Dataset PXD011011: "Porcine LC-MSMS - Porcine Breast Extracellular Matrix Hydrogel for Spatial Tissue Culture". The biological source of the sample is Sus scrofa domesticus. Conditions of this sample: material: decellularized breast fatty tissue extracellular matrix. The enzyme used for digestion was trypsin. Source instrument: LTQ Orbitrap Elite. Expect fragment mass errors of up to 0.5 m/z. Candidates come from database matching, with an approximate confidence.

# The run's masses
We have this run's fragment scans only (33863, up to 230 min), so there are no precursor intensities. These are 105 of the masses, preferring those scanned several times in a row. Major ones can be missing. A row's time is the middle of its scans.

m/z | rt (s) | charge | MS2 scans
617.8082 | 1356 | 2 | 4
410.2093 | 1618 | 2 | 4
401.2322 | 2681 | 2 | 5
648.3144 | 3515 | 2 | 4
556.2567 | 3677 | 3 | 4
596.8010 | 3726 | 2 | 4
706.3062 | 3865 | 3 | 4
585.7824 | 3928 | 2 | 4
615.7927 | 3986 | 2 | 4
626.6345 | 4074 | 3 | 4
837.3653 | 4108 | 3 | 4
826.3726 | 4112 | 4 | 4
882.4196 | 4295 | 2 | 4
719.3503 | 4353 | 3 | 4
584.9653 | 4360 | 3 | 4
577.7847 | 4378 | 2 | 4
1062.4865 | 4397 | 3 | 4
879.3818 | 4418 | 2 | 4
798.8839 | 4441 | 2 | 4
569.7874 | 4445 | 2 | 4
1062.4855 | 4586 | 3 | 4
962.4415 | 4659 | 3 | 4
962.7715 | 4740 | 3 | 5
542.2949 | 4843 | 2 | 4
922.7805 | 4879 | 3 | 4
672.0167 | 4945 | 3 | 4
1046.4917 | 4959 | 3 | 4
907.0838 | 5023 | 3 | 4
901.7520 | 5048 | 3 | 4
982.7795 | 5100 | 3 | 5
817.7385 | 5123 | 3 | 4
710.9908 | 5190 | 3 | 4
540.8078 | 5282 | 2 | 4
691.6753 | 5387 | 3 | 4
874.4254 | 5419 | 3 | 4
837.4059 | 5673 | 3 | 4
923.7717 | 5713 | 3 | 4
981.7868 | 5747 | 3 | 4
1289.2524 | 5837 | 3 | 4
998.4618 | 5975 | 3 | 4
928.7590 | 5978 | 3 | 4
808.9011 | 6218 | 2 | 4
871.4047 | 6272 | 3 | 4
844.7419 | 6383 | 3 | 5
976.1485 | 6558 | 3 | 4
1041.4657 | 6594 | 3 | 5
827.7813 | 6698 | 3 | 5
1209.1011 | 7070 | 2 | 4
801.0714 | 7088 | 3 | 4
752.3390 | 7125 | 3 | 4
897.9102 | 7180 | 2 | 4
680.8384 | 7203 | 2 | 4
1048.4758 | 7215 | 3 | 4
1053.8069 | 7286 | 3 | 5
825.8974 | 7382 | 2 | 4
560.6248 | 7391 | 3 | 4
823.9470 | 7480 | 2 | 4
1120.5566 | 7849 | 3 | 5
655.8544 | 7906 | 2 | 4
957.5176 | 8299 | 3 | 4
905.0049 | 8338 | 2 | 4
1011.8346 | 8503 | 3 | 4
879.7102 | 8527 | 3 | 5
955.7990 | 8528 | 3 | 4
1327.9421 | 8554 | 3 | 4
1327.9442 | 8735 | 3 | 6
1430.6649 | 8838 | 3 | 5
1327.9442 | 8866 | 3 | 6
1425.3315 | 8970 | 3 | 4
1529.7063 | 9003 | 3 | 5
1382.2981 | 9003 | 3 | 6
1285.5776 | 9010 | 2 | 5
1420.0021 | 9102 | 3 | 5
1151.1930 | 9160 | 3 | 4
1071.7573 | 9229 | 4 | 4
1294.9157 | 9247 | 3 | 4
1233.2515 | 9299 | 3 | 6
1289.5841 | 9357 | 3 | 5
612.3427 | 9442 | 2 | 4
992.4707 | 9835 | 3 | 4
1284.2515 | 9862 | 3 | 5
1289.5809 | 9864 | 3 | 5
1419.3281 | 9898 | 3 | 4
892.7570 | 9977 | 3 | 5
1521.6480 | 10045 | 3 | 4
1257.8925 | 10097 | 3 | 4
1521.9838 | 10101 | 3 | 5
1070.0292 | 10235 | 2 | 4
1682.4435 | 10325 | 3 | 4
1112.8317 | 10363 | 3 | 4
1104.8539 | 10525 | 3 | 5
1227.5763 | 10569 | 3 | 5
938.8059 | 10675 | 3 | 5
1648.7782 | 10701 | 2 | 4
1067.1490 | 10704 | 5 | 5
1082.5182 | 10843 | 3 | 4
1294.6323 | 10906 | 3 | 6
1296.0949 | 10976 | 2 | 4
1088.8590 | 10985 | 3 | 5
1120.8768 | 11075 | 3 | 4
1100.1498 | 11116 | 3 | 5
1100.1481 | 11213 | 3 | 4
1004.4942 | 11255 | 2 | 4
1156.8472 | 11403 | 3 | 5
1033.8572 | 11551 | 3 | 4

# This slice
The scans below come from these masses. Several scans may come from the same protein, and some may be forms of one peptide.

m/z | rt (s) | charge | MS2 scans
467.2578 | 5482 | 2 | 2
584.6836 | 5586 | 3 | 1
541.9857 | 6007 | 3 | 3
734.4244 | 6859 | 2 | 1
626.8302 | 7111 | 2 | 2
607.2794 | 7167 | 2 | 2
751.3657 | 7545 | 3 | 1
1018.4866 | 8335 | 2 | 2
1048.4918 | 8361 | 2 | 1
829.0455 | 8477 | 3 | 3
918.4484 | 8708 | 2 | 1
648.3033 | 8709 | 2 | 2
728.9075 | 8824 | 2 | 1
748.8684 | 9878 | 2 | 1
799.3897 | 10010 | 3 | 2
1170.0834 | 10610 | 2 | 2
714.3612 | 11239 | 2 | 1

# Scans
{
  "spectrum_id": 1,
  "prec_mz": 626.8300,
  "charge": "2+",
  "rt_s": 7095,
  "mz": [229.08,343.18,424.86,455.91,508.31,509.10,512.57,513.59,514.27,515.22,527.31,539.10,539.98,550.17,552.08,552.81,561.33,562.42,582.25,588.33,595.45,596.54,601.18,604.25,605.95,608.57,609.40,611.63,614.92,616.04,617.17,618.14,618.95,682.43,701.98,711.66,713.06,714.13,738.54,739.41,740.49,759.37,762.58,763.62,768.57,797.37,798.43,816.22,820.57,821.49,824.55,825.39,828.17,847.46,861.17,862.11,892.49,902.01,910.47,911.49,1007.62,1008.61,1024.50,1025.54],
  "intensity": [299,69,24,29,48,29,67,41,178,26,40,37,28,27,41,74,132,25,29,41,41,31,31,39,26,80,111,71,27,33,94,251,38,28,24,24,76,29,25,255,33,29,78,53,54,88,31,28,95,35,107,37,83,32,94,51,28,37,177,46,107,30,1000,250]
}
Interpreted peaks:
mz,ion
229.08,y2 +PL
343.18,y3 +N
739.41,y7
514.27,b4
682.43,b6 +PA
797.37,b7 +D
910.47,b8 +L
1024.50,b9 +N
561.33,b10++ +P
892.49,b8-H2O
618.14,p-H2O++
515.22,b4 iso1
740.49,y7 iso1
798.43,b7 iso1
911.49,b8 iso1
1025.54,b9 iso1
Suggested sequence: RDELPADLNPL
Conf.: 0.99
Also possible: n/a

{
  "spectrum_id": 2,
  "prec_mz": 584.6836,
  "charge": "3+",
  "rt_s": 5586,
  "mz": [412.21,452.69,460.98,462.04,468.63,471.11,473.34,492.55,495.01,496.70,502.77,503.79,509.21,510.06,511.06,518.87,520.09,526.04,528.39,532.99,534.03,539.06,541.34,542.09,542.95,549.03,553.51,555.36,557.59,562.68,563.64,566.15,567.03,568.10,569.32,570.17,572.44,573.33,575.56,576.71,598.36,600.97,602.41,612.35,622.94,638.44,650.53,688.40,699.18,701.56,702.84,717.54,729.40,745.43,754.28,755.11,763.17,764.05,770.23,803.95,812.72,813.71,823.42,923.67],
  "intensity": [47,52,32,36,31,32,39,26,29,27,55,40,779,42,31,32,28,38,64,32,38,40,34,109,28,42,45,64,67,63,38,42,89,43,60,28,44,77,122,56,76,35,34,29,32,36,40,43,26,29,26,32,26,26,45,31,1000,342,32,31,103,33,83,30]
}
Interpreted peaks:
mz,ion
473.34,y4
602.41,y5 +E
763.17,y14++
509.21,y14+++
812.72,y15++ +V
542.09,y15+++
575.56,b11++
567.03,b11-H2O++
Suggested sequence: KVPQVSTPTLVEVARK
Conf.: 0.95
Also possible: n/a

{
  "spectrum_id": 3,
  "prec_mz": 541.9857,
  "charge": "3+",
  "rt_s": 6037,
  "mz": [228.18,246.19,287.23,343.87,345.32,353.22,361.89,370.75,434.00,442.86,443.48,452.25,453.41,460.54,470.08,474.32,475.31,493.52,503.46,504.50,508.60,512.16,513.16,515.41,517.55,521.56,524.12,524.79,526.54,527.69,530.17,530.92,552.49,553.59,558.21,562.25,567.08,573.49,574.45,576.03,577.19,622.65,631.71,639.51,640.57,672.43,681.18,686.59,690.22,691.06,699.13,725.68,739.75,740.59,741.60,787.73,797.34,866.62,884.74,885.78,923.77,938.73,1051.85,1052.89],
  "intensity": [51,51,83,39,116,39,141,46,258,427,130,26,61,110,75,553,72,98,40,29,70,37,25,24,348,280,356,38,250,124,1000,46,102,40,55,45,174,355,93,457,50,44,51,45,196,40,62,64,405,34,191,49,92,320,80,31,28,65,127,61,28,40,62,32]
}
Relative to scan 2, the neutral mass is about 128.09 Da lighter. Recurring here: scan 2's b11++. Moved by the same mass, divided by the ion's charge: that scan's y4 to 345.32 (y3 here), y5 to 474.32 (y4 here), y14++ to 699.13 (y13++ here).
Interpreted peaks:
mz,ion
246.19,y2 +AR
345.32,y3 +V
474.32,y4 +E
573.49,y5 +V
287.23,y5++
686.59,y6 +L
343.87,y6++
787.73,y7 +T
884.74,y8 +P
442.86,y8++
493.52,y9++ +T
699.13,y13++
453.41,b4
552.49,b5 +V
639.51,b6 +S
740.59,b7 +T
370.75,b7++
938.73,b9 +PT
470.08,b9++
1051.85,b10 +L
526.54,b10++
576.03,b11++ +V
640.57,b12++ +E
690.22,b13++ +V
725.68,b14++ +A
866.62,y8-H2O
434.00,y8-H2O++
739.75,y14-H2O++
361.89,b7-H2O++
517.55,b10-H2O++
567.08,b11-H2O++
475.31,y4 iso1
553.59,b5 iso1
574.45,y5 iso1
741.60,b7 iso1
885.78,y8 iso1
1052.89,b10 iso1
Suggested sequence: KVPQVSTPTLVEVAR
Conf.: 0.99
Also possible: n/a

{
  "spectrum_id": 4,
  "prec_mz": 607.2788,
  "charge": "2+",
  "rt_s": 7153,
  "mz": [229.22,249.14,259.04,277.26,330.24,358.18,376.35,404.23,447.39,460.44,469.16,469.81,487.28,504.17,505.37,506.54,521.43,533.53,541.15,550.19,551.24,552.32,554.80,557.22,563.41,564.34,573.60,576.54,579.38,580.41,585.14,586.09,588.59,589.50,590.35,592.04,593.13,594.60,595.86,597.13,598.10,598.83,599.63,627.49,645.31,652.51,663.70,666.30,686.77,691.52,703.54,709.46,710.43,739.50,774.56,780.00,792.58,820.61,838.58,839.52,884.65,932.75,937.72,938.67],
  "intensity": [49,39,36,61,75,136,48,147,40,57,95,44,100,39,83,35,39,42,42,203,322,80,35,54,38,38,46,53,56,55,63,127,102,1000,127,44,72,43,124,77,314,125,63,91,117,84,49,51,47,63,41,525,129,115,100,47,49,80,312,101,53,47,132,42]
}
Interpreted peaks:
mz,ion
404.23,y3 +TFH
551.24,y4 +F
652.51,y5 +T
709.46,y6 +G
838.58,y7 +E
937.72,y8 +V
277.26,b2 +EF
376.35,b3 +V
505.37,b4 +E
691.52,y6-H2O
820.61,y7-H2O
358.18,b3-H2O
487.28,b4-H2O
645.31,b6-H2O
792.58,b7-H2O
249.14,a2
598.10,p-H2O++
506.54,b4 iso1
552.32,y4 iso1
710.43,y6 iso1
839.52,y7 iso1
938.67,y8 iso1
Suggested sequence: EFVEGTFTFH
Conf.: 0.99
Also possible: n/a

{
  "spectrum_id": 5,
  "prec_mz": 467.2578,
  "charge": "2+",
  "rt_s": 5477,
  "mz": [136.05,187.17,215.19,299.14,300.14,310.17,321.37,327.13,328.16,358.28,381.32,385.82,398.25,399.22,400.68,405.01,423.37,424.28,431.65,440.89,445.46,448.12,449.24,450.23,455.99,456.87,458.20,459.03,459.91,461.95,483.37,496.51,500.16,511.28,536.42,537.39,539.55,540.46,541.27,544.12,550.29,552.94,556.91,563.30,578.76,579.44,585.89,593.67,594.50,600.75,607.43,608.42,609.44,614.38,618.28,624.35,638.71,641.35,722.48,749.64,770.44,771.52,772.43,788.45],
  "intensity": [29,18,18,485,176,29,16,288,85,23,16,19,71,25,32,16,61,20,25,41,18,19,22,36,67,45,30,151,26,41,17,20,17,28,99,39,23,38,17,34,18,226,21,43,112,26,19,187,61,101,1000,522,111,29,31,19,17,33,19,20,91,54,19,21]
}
Interpreted peaks:
mz,ion
423.37,y3 +IYK
536.42,y4 +I
607.43,y5 +A
770.44,y6 +Y
327.13,b2 +YY
398.25,b3 +A
511.28,b4 +I
624.35,b5 +I
299.14,a2
399.22,b3 iso1
424.28,y3 iso1
537.39,y4 iso1
608.42,y5 iso1
771.52,y6 iso1
Suggested sequence: YYAIIYK
Conf.: 0.98
Also possible: n/a

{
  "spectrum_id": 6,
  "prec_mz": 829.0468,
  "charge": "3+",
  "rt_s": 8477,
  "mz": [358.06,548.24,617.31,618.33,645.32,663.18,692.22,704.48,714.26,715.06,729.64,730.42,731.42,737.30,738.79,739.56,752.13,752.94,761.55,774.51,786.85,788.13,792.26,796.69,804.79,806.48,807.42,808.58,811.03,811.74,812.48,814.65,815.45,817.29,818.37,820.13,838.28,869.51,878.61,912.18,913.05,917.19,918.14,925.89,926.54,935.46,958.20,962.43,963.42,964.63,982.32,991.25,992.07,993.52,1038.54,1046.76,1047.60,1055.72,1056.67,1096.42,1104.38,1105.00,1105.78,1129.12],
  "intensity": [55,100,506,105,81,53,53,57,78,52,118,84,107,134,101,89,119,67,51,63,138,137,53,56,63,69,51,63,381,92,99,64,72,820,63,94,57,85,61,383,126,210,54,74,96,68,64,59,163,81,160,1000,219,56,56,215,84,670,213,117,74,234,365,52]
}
Interpreted peaks:
mz,ion
617.31,y5
714.26,y12++
788.13,y13++ +F
912.18,y15++ +FT
962.43,y16++ +T
1055.72,y18++ +EG
1105.00,y19++ +V
737.30,y19+++
663.18,b6
878.61,b15++
1105.78,b19++
645.32,b6-H2O
869.51,b15-H2O++
991.25,y17++ or y8
618.33,y5 iso1
Suggested sequence: EFVEGTFTFHADLC[+57.0215]TLPEDEK
Conf.: 0.99
Also possible: n/a

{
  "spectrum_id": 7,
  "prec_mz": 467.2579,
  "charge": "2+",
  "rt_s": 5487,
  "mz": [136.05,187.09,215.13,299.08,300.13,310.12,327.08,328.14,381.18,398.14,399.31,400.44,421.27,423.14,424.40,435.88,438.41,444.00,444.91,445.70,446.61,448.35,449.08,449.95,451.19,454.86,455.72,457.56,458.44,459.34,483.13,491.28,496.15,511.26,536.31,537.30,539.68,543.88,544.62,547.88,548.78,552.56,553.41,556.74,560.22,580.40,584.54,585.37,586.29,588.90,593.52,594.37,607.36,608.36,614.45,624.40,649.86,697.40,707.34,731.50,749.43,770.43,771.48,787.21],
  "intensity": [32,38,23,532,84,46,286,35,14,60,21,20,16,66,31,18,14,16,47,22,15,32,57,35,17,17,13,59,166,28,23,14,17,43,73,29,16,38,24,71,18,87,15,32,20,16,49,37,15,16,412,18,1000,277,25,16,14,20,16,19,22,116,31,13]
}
The same precursor as scan 5 and at about the same time. Shared peaks include that scan's b2, b3, b4, y3, y4, y5 and y6.
Interpreted peaks:
mz,ion
310.12,y2 +YK
423.14,y3 +I
536.31,y4 +I
607.36,y5 +A
770.43,y6 +Y
327.08,b2 +YY
398.14,b3 +A
511.26,b4 +I
299.08,a2
458.44,p-H2O++
399.31,b3 iso1
537.30,y4 iso1
608.36,y5 iso1
771.48,y6 iso1
Suggested sequence: YYAIIYK
Conf.: 0.99
Also possible: n/a

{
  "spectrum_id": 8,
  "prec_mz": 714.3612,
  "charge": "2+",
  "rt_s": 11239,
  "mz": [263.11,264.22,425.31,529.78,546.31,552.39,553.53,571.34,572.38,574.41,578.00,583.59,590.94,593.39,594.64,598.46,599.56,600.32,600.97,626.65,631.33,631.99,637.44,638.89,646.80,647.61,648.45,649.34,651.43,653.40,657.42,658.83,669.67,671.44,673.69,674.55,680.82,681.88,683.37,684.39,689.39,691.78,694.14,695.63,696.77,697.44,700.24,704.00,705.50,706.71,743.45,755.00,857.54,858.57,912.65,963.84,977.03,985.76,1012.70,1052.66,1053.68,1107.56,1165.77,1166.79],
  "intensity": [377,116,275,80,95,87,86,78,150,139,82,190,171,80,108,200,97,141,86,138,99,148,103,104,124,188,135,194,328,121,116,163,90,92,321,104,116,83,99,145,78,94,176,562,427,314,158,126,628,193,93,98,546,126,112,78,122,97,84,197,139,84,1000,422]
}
Interpreted peaks: no ion series assigned
Suggested sequence: no confident match

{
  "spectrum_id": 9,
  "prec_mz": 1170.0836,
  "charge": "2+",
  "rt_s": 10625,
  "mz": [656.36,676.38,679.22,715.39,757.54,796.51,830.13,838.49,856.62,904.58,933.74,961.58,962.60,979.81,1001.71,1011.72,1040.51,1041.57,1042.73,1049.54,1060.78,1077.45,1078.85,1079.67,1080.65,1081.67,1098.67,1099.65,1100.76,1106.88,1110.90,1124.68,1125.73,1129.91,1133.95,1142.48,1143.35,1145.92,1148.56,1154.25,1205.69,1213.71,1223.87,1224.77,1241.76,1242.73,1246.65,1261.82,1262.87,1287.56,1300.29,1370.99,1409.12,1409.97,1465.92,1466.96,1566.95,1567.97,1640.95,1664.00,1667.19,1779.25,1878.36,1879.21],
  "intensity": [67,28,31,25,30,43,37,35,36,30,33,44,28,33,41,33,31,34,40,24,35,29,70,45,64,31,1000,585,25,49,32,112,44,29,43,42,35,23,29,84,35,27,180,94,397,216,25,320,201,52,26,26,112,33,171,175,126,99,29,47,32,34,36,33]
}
Interpreted peaks:
mz,ion
676.38,y5
904.58,y7 +DI
1001.71,y8 +P
1098.67,y9 +P
1261.82,y10 +Y
1465.92,y12 +GF
1566.95,y13 +T
1078.85,b10
1241.76,b11 +Y
1664.00,b15
1080.65,y9-H2O
856.62,b8-H2O
1060.78,b10-H2O
1223.87,b11-H2O
1079.67,b10 iso1
1099.65,y9 iso1
1224.77,b11-H2O iso1
1242.73,b11 iso1
1262.87,y10 iso1
1466.96,y12 iso1
1567.97,y13 iso1
Suggested sequence: VSITC[+57.0215]LVTGFYPPDIDVEWK
Conf.: 0.99
Also possible: n/a

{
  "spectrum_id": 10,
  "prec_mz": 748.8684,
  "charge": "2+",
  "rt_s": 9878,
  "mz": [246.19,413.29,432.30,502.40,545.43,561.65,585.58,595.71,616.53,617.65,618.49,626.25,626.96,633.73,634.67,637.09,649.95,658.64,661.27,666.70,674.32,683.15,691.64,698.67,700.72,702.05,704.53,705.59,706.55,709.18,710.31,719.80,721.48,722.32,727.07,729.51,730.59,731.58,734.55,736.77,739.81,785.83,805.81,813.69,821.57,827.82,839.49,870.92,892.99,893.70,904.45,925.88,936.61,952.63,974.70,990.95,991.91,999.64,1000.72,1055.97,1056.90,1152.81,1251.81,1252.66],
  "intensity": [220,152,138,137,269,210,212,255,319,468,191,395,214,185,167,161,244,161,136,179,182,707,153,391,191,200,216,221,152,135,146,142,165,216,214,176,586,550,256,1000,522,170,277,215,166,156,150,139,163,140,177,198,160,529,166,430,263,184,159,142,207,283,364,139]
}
Interpreted peaks:
mz,ion
246.19,y2 +LN
545.43,y5 +SLV
658.64,y6 +L
936.61,y8 +DY
432.30,b4
561.65,b5 +E
839.49,b7 +DY
952.63,b8 +L
1152.81,b10 +SL
1251.81,b11 +V
821.57,y7 or b7-H2O
739.81,p-H2O++
1252.66,b11 iso1
Suggested sequence: LSC[+57.0215]AEDYLSLVLN
Conf.: 0.85
Also possible: n/a

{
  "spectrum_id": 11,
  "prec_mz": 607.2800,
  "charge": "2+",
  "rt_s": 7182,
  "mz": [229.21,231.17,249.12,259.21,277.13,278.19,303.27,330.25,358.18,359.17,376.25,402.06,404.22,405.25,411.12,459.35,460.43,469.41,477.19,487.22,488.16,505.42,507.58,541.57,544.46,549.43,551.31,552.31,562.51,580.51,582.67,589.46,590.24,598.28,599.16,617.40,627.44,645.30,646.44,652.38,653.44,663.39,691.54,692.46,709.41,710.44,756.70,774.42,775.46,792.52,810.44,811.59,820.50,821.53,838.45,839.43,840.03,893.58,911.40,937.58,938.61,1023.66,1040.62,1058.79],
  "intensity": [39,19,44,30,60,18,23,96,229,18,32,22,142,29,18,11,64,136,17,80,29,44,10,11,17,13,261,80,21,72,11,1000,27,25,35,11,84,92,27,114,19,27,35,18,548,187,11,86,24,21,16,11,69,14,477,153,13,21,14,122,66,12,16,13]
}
Same precursor as scan 4 and at about the same time. The peaks in common include scan 4's b3, b4, y3, y4, y5, y6, y7 and y8.
Interpreted peaks:
mz,ion
303.27,y2 +FH
404.22,y3 +T
551.31,y4 +F
652.38,y5 +T
709.41,y6 +G
838.45,y7 +E
937.58,y8 +V
469.41,y8++
277.13,b2 +EF
376.25,b3 +V
505.42,b4 +E
663.39,b6 +GT
810.44,b7 +F
820.50,y7-H2O
259.21,b2-H2O
358.18,b3-H2O
487.22,b4-H2O
645.30,b6-H2O
792.52,b7-H2O
893.58,b8-H2O
249.12,a2
598.28,p-H2O++
359.17,b3-H2O iso1
405.25,y3 iso1
488.16,b4-H2O iso1
552.31,y4 iso1
646.44,b6-H2O iso1
653.44,y5 iso1
710.44,y6 iso1
811.59,b7 iso1
821.53,y7-H2O iso1
839.43,y7 iso1
938.61,y8 iso1
Suggested sequence: EFVEGTFTFH
Conf.: 0.99
Also possible: n/a

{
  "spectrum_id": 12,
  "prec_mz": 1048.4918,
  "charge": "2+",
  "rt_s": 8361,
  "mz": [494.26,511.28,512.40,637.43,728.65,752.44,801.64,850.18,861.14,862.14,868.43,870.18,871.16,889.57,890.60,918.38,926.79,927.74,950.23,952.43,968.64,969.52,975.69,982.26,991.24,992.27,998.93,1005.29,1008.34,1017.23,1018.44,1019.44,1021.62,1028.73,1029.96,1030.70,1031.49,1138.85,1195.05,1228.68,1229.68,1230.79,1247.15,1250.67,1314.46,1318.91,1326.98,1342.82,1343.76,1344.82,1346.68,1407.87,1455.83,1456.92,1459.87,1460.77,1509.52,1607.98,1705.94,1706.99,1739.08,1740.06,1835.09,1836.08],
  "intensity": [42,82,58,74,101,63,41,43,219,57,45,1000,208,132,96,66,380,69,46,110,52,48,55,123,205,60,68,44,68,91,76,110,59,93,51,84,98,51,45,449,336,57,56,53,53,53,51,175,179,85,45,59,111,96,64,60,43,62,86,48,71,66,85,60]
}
Interpreted peaks:
mz,ion
637.43,y5
752.44,y6 +D
889.57,y7 +H
1228.68,y10 +PLE
1342.82,y11 +N
1455.83,y12 +L
728.65,y12++
1739.08,y15 +PAD
870.18,y15++
926.79,y16++ +L
991.24,y17++ +E
868.43,b8
1344.82,b12
1459.87,b13 +D
1705.94,b15 +FV
861.14,y15-H2O++
982.26,y17-H2O++
1835.09,b16 or y16-NH3
890.60,y7 iso1
1229.68,y10 iso1
1343.76,y11 iso1
1456.92,y12 iso1
1460.77,b13 iso1
1706.99,b15 iso1
1740.06,y15 iso1
Suggested sequence: DELPADLNPLEHDFVEDK
Conf.: 0.99
Also possible: n/a

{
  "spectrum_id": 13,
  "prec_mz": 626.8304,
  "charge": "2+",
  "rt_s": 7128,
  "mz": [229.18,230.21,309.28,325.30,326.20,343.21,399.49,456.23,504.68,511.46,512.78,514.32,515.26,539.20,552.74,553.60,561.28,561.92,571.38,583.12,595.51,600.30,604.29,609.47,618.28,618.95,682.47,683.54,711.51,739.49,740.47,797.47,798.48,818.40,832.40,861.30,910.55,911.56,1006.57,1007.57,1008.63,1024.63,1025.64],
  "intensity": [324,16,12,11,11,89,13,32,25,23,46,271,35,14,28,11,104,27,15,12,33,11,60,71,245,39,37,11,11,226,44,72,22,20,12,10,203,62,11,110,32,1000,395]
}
The same precursor as scan 1. The peaks in common include that scan's b6, b7, b8, b9, b10++, y2, y3 and y7.
Interpreted peaks:
mz,ion
229.18,y2 +PL
343.21,y3 +N
456.23,y4 +L
739.49,y7 +PAD
514.32,b4
682.47,b6 +PA
797.47,b7 +D
910.55,b8 +L
1024.63,b9 +N
561.28,b10++ +P
1006.57,b9-H2O
1007.57,b9-NH3
515.26,b4 iso1
683.54,b6 iso1
740.47,y7 iso1
798.48,b7 iso1
911.56,b8 iso1
1008.63,b9-NH3 iso1
1025.64,b9 iso1
Suggested sequence: RDELPADLNPL
Conf.: 0.99
Also possible: n/a

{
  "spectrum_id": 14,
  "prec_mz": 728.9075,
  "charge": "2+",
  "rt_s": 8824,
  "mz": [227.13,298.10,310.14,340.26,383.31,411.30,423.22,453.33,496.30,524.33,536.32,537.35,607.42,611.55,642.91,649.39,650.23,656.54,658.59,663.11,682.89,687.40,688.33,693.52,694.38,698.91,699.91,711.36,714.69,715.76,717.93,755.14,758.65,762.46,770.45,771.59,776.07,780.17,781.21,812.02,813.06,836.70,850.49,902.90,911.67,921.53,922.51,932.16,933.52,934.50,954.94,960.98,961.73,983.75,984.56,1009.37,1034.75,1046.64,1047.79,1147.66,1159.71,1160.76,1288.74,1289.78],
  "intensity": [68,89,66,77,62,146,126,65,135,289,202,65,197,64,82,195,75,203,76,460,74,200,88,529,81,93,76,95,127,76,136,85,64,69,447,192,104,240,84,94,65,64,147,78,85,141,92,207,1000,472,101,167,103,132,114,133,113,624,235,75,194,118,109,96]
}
Relative to scan 7, this peptide measures about 523.30 Da heavier. Shared peaks include scan 7's y2, y3, y4, y5 and y6. Moved by the same mass: scan 7's b2 to 850.49 (b7 here), b3 to 921.53 (b8 here).
Interpreted peaks:
mz,ion
310.14,y2 +YK
423.22,y3 +I
536.32,y4 +I
607.42,y5 +A
770.45,y6 +Y
933.52,y7 +Y
1046.64,y8 +L
1159.71,y9 +L
1288.74,y10 +E
693.52,y11++ +P
298.10,b3 +APE
411.30,b4 +L
524.33,b5 +L
687.40,b6 +Y
850.49,b7 +Y
921.53,b8 +A
1147.66,b10 +II
383.31,a4
496.30,a5
537.35,y4 iso1
688.33,b6 iso1
771.59,y6 iso1
922.51,b8 iso1
934.50,y7 iso1
1047.79,y8 iso1
1160.76,y9 iso1
1289.78,y10 iso1
Suggested sequence: APELLYYAIIYK
Conf.: 0.99
Also possible: n/a

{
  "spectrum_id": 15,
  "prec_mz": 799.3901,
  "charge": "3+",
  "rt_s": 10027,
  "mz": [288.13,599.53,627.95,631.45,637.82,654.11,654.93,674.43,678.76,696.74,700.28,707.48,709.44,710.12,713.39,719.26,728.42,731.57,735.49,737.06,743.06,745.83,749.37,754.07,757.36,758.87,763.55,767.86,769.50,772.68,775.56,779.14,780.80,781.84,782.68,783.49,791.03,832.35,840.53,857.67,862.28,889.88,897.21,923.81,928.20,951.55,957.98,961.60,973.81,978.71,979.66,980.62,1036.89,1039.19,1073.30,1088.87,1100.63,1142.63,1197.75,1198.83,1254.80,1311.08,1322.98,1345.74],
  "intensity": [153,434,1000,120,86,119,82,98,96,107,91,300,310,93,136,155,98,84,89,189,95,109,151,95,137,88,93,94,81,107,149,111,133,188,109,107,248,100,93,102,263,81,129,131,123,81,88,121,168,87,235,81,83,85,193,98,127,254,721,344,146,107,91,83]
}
Interpreted peaks:
mz,ion
1254.80,y10
627.95,y10++
709.44,y11++ +Y
862.28,y14++ +TGF
288.13,b3 +SVT
674.43,b6 +C[+57.0215]LI
775.56,b7 +T
979.66,b9 +GF
1142.63,b10 +Y
840.53,b15++
961.60,b9-H2O
832.35,y6 or b8
980.62,b9 iso1
Suggested sequence: SVTC[+57.0215]LITGFYPPDIDVEWQR
Conf.: 0.90
Also possible: n/a

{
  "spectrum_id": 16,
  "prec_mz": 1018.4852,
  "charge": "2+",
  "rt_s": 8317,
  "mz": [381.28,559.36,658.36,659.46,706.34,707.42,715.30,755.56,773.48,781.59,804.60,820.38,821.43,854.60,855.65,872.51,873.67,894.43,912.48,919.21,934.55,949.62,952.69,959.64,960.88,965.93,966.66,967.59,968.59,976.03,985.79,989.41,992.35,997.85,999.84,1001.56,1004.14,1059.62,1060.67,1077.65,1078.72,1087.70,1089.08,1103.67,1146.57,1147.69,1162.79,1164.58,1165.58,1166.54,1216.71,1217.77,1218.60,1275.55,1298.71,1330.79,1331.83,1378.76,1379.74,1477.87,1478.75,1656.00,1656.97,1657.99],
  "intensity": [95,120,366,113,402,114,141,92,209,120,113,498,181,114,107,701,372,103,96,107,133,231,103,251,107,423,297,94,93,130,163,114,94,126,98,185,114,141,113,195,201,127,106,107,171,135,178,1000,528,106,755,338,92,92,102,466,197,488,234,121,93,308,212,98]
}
Interpreted peaks:
mz,ion
381.28,y3 +QFS
706.34,y6 +PEV
820.38,y7 +N
949.62,y8 +E
1077.65,y9 +Q
1164.58,y10 +S
1378.76,y12 +DV
1477.87,y13 +V
559.36,b5
658.36,b6 +V
773.48,b7 +D
872.51,b8 +V
959.64,b9 +S
1087.70,b10 +Q
1216.71,b11 +E
1330.79,b12 +N
1656.00,b15 +PEV
1146.57,y10-H2O
755.56,b7-H2O
854.60,b8-H2O
1059.62,y9-H2O or a10
659.46,b6 iso1
707.42,y6 iso1
821.43,y7 iso1
873.67,b8 iso1
1147.69,y10-H2O iso1
1165.58,y10 iso1
1217.77,b11 iso1
1331.83,b12 iso1
1379.74,y12 iso1
1478.75,y13 iso1
1656.97,b15 iso1
Suggested sequence: VTC[+57.0215]VVVDVSQENPEVQFS
Conf.: 0.99
Also possible: n/a

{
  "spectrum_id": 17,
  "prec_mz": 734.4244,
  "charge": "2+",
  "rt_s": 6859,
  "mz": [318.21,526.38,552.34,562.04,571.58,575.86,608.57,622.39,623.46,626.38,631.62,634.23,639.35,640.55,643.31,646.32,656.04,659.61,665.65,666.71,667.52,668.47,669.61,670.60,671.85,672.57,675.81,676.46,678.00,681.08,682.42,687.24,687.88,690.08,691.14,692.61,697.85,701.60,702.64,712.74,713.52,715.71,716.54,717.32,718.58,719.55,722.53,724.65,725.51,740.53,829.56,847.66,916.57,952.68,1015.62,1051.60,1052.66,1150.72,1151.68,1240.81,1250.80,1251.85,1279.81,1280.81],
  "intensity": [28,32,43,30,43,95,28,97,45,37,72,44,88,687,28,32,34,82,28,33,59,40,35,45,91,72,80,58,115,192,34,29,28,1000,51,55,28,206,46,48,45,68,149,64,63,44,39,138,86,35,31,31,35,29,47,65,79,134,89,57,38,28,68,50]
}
Compared with scan 3, the neutral mass is about 156.10 Da lighter. Shared peaks include scan 3's b5, b6, b7, b10, b11++, b12++ and b13++. Moved by the same mass: that scan's y4 to 318.21 (y3 here).
Interpreted peaks:
mz,ion
318.21,y3 +EVA
829.56,y8
916.57,y9 +S
1015.62,y10 +V
1240.81,y12 +PQ
552.34,b5
639.35,b6 +S
740.53,b7 +T
1051.60,b10 +PTL
1150.72,b11 +V
575.86,b11++
1279.81,b12 +E
640.55,b12++
690.08,b13++ +V
622.39,b6-NH3
722.53,b7-H2O
681.08,b13-H2O++
623.46,b6-NH3 iso1
1151.68,b11 iso1
1280.81,b12 iso1
Suggested sequence: KVPQVSTPTLVEVA
Conf.: 0.99
Also possible: n/a

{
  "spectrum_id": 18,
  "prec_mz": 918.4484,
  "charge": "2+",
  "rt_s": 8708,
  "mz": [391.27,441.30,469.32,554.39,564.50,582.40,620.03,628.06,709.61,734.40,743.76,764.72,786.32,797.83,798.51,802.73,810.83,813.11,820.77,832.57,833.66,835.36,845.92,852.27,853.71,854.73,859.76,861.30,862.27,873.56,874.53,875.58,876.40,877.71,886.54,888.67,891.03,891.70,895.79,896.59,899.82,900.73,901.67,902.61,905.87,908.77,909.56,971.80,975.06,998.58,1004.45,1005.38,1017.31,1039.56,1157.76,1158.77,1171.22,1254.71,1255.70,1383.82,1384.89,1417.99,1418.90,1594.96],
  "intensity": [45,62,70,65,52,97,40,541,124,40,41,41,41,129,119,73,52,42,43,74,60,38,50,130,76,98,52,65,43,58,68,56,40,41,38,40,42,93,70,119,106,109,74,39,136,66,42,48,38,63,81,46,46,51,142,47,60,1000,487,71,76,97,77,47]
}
Interpreted peaks:
mz,ion
832.57,y6
1157.76,y9 +PDI
1254.71,y10 +P
628.06,y10++
1417.99,y11 +Y
709.61,y11++
582.40,b5
891.70,b8 +PPD
1004.45,b9 +I
564.50,b5-H2O
873.56,b8-H2O
391.27,a4
554.39,a5
1005.38,b9 iso1
1158.77,y9 iso1
1255.70,y10 iso1
1418.90,y11 iso1
Suggested sequence: ITGFYPPDIDVEWQR
Conf.: 0.50
Also possible: n/a

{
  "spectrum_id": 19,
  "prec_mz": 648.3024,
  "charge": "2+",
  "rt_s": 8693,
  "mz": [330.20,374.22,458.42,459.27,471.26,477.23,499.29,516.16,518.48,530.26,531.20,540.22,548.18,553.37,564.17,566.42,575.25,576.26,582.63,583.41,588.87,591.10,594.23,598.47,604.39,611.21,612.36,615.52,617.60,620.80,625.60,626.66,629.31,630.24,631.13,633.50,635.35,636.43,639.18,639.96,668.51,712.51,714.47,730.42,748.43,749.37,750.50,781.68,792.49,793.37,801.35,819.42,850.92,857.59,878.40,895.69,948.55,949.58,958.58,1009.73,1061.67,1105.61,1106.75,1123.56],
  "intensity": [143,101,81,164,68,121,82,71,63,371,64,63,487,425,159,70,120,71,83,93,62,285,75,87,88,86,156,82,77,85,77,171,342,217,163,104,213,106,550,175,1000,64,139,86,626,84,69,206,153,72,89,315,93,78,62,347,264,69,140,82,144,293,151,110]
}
Interpreted peaks:
mz,ion
477.23,y4
548.18,y5 +A
1123.56,y10
564.17,b5
635.35,b6 +A
748.43,b7 +I
819.42,b8 +A
948.55,b9 +E
1061.67,b10 +L
330.20,y3-H2O
459.27,y4-H2O
714.47,y7-H2O
958.58,y9-H2O
1105.61,y10-H2O
730.42,b7-H2O
801.35,b8-H2O
639.18,p-H2O++
636.43,b6 iso1
749.37,b7 iso1
949.58,b9 iso1
1106.75,y10-H2O iso1
Suggested sequence: TAFDEAIAELDT
Conf.: 0.99
Also possible: n/a

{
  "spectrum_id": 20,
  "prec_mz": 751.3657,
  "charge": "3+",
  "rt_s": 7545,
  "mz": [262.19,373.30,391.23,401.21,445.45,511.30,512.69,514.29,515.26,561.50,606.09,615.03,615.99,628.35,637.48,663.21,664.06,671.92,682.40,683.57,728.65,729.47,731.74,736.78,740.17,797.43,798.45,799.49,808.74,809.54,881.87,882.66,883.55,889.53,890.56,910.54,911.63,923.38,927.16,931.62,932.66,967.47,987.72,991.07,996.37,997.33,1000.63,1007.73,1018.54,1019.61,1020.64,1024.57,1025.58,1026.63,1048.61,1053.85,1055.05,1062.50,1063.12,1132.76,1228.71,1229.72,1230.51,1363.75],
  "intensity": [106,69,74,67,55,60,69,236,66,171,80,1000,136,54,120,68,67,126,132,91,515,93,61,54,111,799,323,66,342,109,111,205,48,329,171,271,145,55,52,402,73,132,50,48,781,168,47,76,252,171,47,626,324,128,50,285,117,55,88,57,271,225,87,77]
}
Relative to scan 12, this peptide measures about 156.11 Da heavier. Shared peaks include that scan's y5, y7, y10, y12++ and y17++. Moved by the same mass: scan 12's b8 to 1024.57 (b9 here).
Interpreted peaks:
mz,ion
262.19,y2 +DK
391.23,y3 +E
637.48,y5 +FV
889.53,y7 +HD
445.45,y7++
1018.54,y8 +E
1228.71,y10 +PL
615.03,y10++
671.92,y11++ +N
728.65,y12++ +L
991.07,y17++
1048.61,y18++ +D
401.21,b3 +RDE
514.29,b4 +L
797.43,b7 +PAD
910.54,b8 +L
1024.57,b9 +N
512.69,b9++
561.50,b10++ +P
1363.75,b12 +LE
808.74,b14++ +HD
881.87,b15++ +F
931.62,b16++ +V
996.37,b17++ +E
1053.85,b18++ +D
682.40,b6 or b12++
515.26,b4 iso1
798.45,b7 iso1
890.56,y7 iso1
911.63,b8 iso1
1019.61,y8 iso1
1025.58,b9 iso1
1229.72,y10 iso1
Suggested sequence: RDELPADLNPLEHDFVEDK
Conf.: 0.99
Also possible: n/a

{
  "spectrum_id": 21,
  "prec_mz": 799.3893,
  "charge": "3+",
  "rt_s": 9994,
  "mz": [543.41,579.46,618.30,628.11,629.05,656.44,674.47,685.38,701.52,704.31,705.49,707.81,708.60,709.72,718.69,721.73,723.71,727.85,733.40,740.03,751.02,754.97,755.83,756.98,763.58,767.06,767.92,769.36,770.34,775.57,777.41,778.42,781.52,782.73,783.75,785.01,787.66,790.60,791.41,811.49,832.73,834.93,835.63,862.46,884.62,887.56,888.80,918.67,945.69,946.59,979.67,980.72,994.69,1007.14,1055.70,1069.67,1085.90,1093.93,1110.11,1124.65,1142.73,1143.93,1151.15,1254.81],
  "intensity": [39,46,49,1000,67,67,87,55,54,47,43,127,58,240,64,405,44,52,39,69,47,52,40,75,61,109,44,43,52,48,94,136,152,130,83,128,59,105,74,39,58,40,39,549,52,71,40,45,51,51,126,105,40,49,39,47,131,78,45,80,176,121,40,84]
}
The same precursor as scan 15. The peaks in common include that scan's b6, b7, b9, b10, y10, y10++ and y11++.
Interpreted peaks:
mz,ion
618.30,y4
1254.81,y10
628.11,y10++
709.72,y11++ +Y
811.49,y13++ +GF
918.67,y15++ +IT
674.47,b6
775.57,b7 +T
979.67,b9 +GF
1142.73,b10 +Y
543.41,b5-H2O
656.44,b6-H2O
1143.93,b10 iso1
Suggested sequence: SVTC[+57.0215]LITGFYPPDIDVEWQR
Conf.: 0.90
Also possible: n/a

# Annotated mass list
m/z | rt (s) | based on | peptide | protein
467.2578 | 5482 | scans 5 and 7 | YYAIIYK | ALB
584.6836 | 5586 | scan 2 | KVPQVSTPTLVEVARK | ALB
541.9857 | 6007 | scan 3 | KVPQVSTPTLVEVAR | ALB
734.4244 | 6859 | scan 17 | KVPQVSTPTLVEVA | ALB
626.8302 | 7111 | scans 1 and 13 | RDELPADLNPL | ALB
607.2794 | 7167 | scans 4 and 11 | EFVEGTFTFH | ALB
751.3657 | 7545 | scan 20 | RDELPADLNPLEHDFVEDK | ALB
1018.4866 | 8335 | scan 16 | VTC[+57.0215]VVVDVSQENPEVQFS | IGHG
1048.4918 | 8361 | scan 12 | DELPADLNPLEHDFVEDK | ALB
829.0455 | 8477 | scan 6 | EFVEGTFTFHADLC[+57.0215]TLPEDEK | ALB
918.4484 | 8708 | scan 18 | ITGFYPPDIDVEWQR (only a guess) | IGHG, if the peptide is right
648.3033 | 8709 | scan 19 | TAFDEAIAELDT | YWHAB
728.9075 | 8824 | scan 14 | APELLYYAIIYK | ALB
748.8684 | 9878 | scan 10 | LSC[+57.0215]AEDYLSLVLN | ALB
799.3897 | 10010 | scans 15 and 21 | SVTC[+57.0215]LITGFYPPDIDVEWQR | IGHG
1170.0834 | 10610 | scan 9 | VSITC[+57.0215]LVTGFYPPDIDVEWK | a variant or close relative of IGHG
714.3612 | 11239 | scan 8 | not assigned | -

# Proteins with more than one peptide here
- Scans 1, 2, 3, 4, 5, 6, 7, 10, 11, 12, 13, 14, 17 and 20: 11 peptides of Albumin (ALB, P08835). These scans cover residues 174-185, 318-336, 437-452, 469-481 and 524-544 of its 607 residues.
- Scans 9, 15, 16 and 21: 3 peptides of IgG heavy chain (IGHG, L8B0W9) or of its close relatives. Scan 18 may belong here too.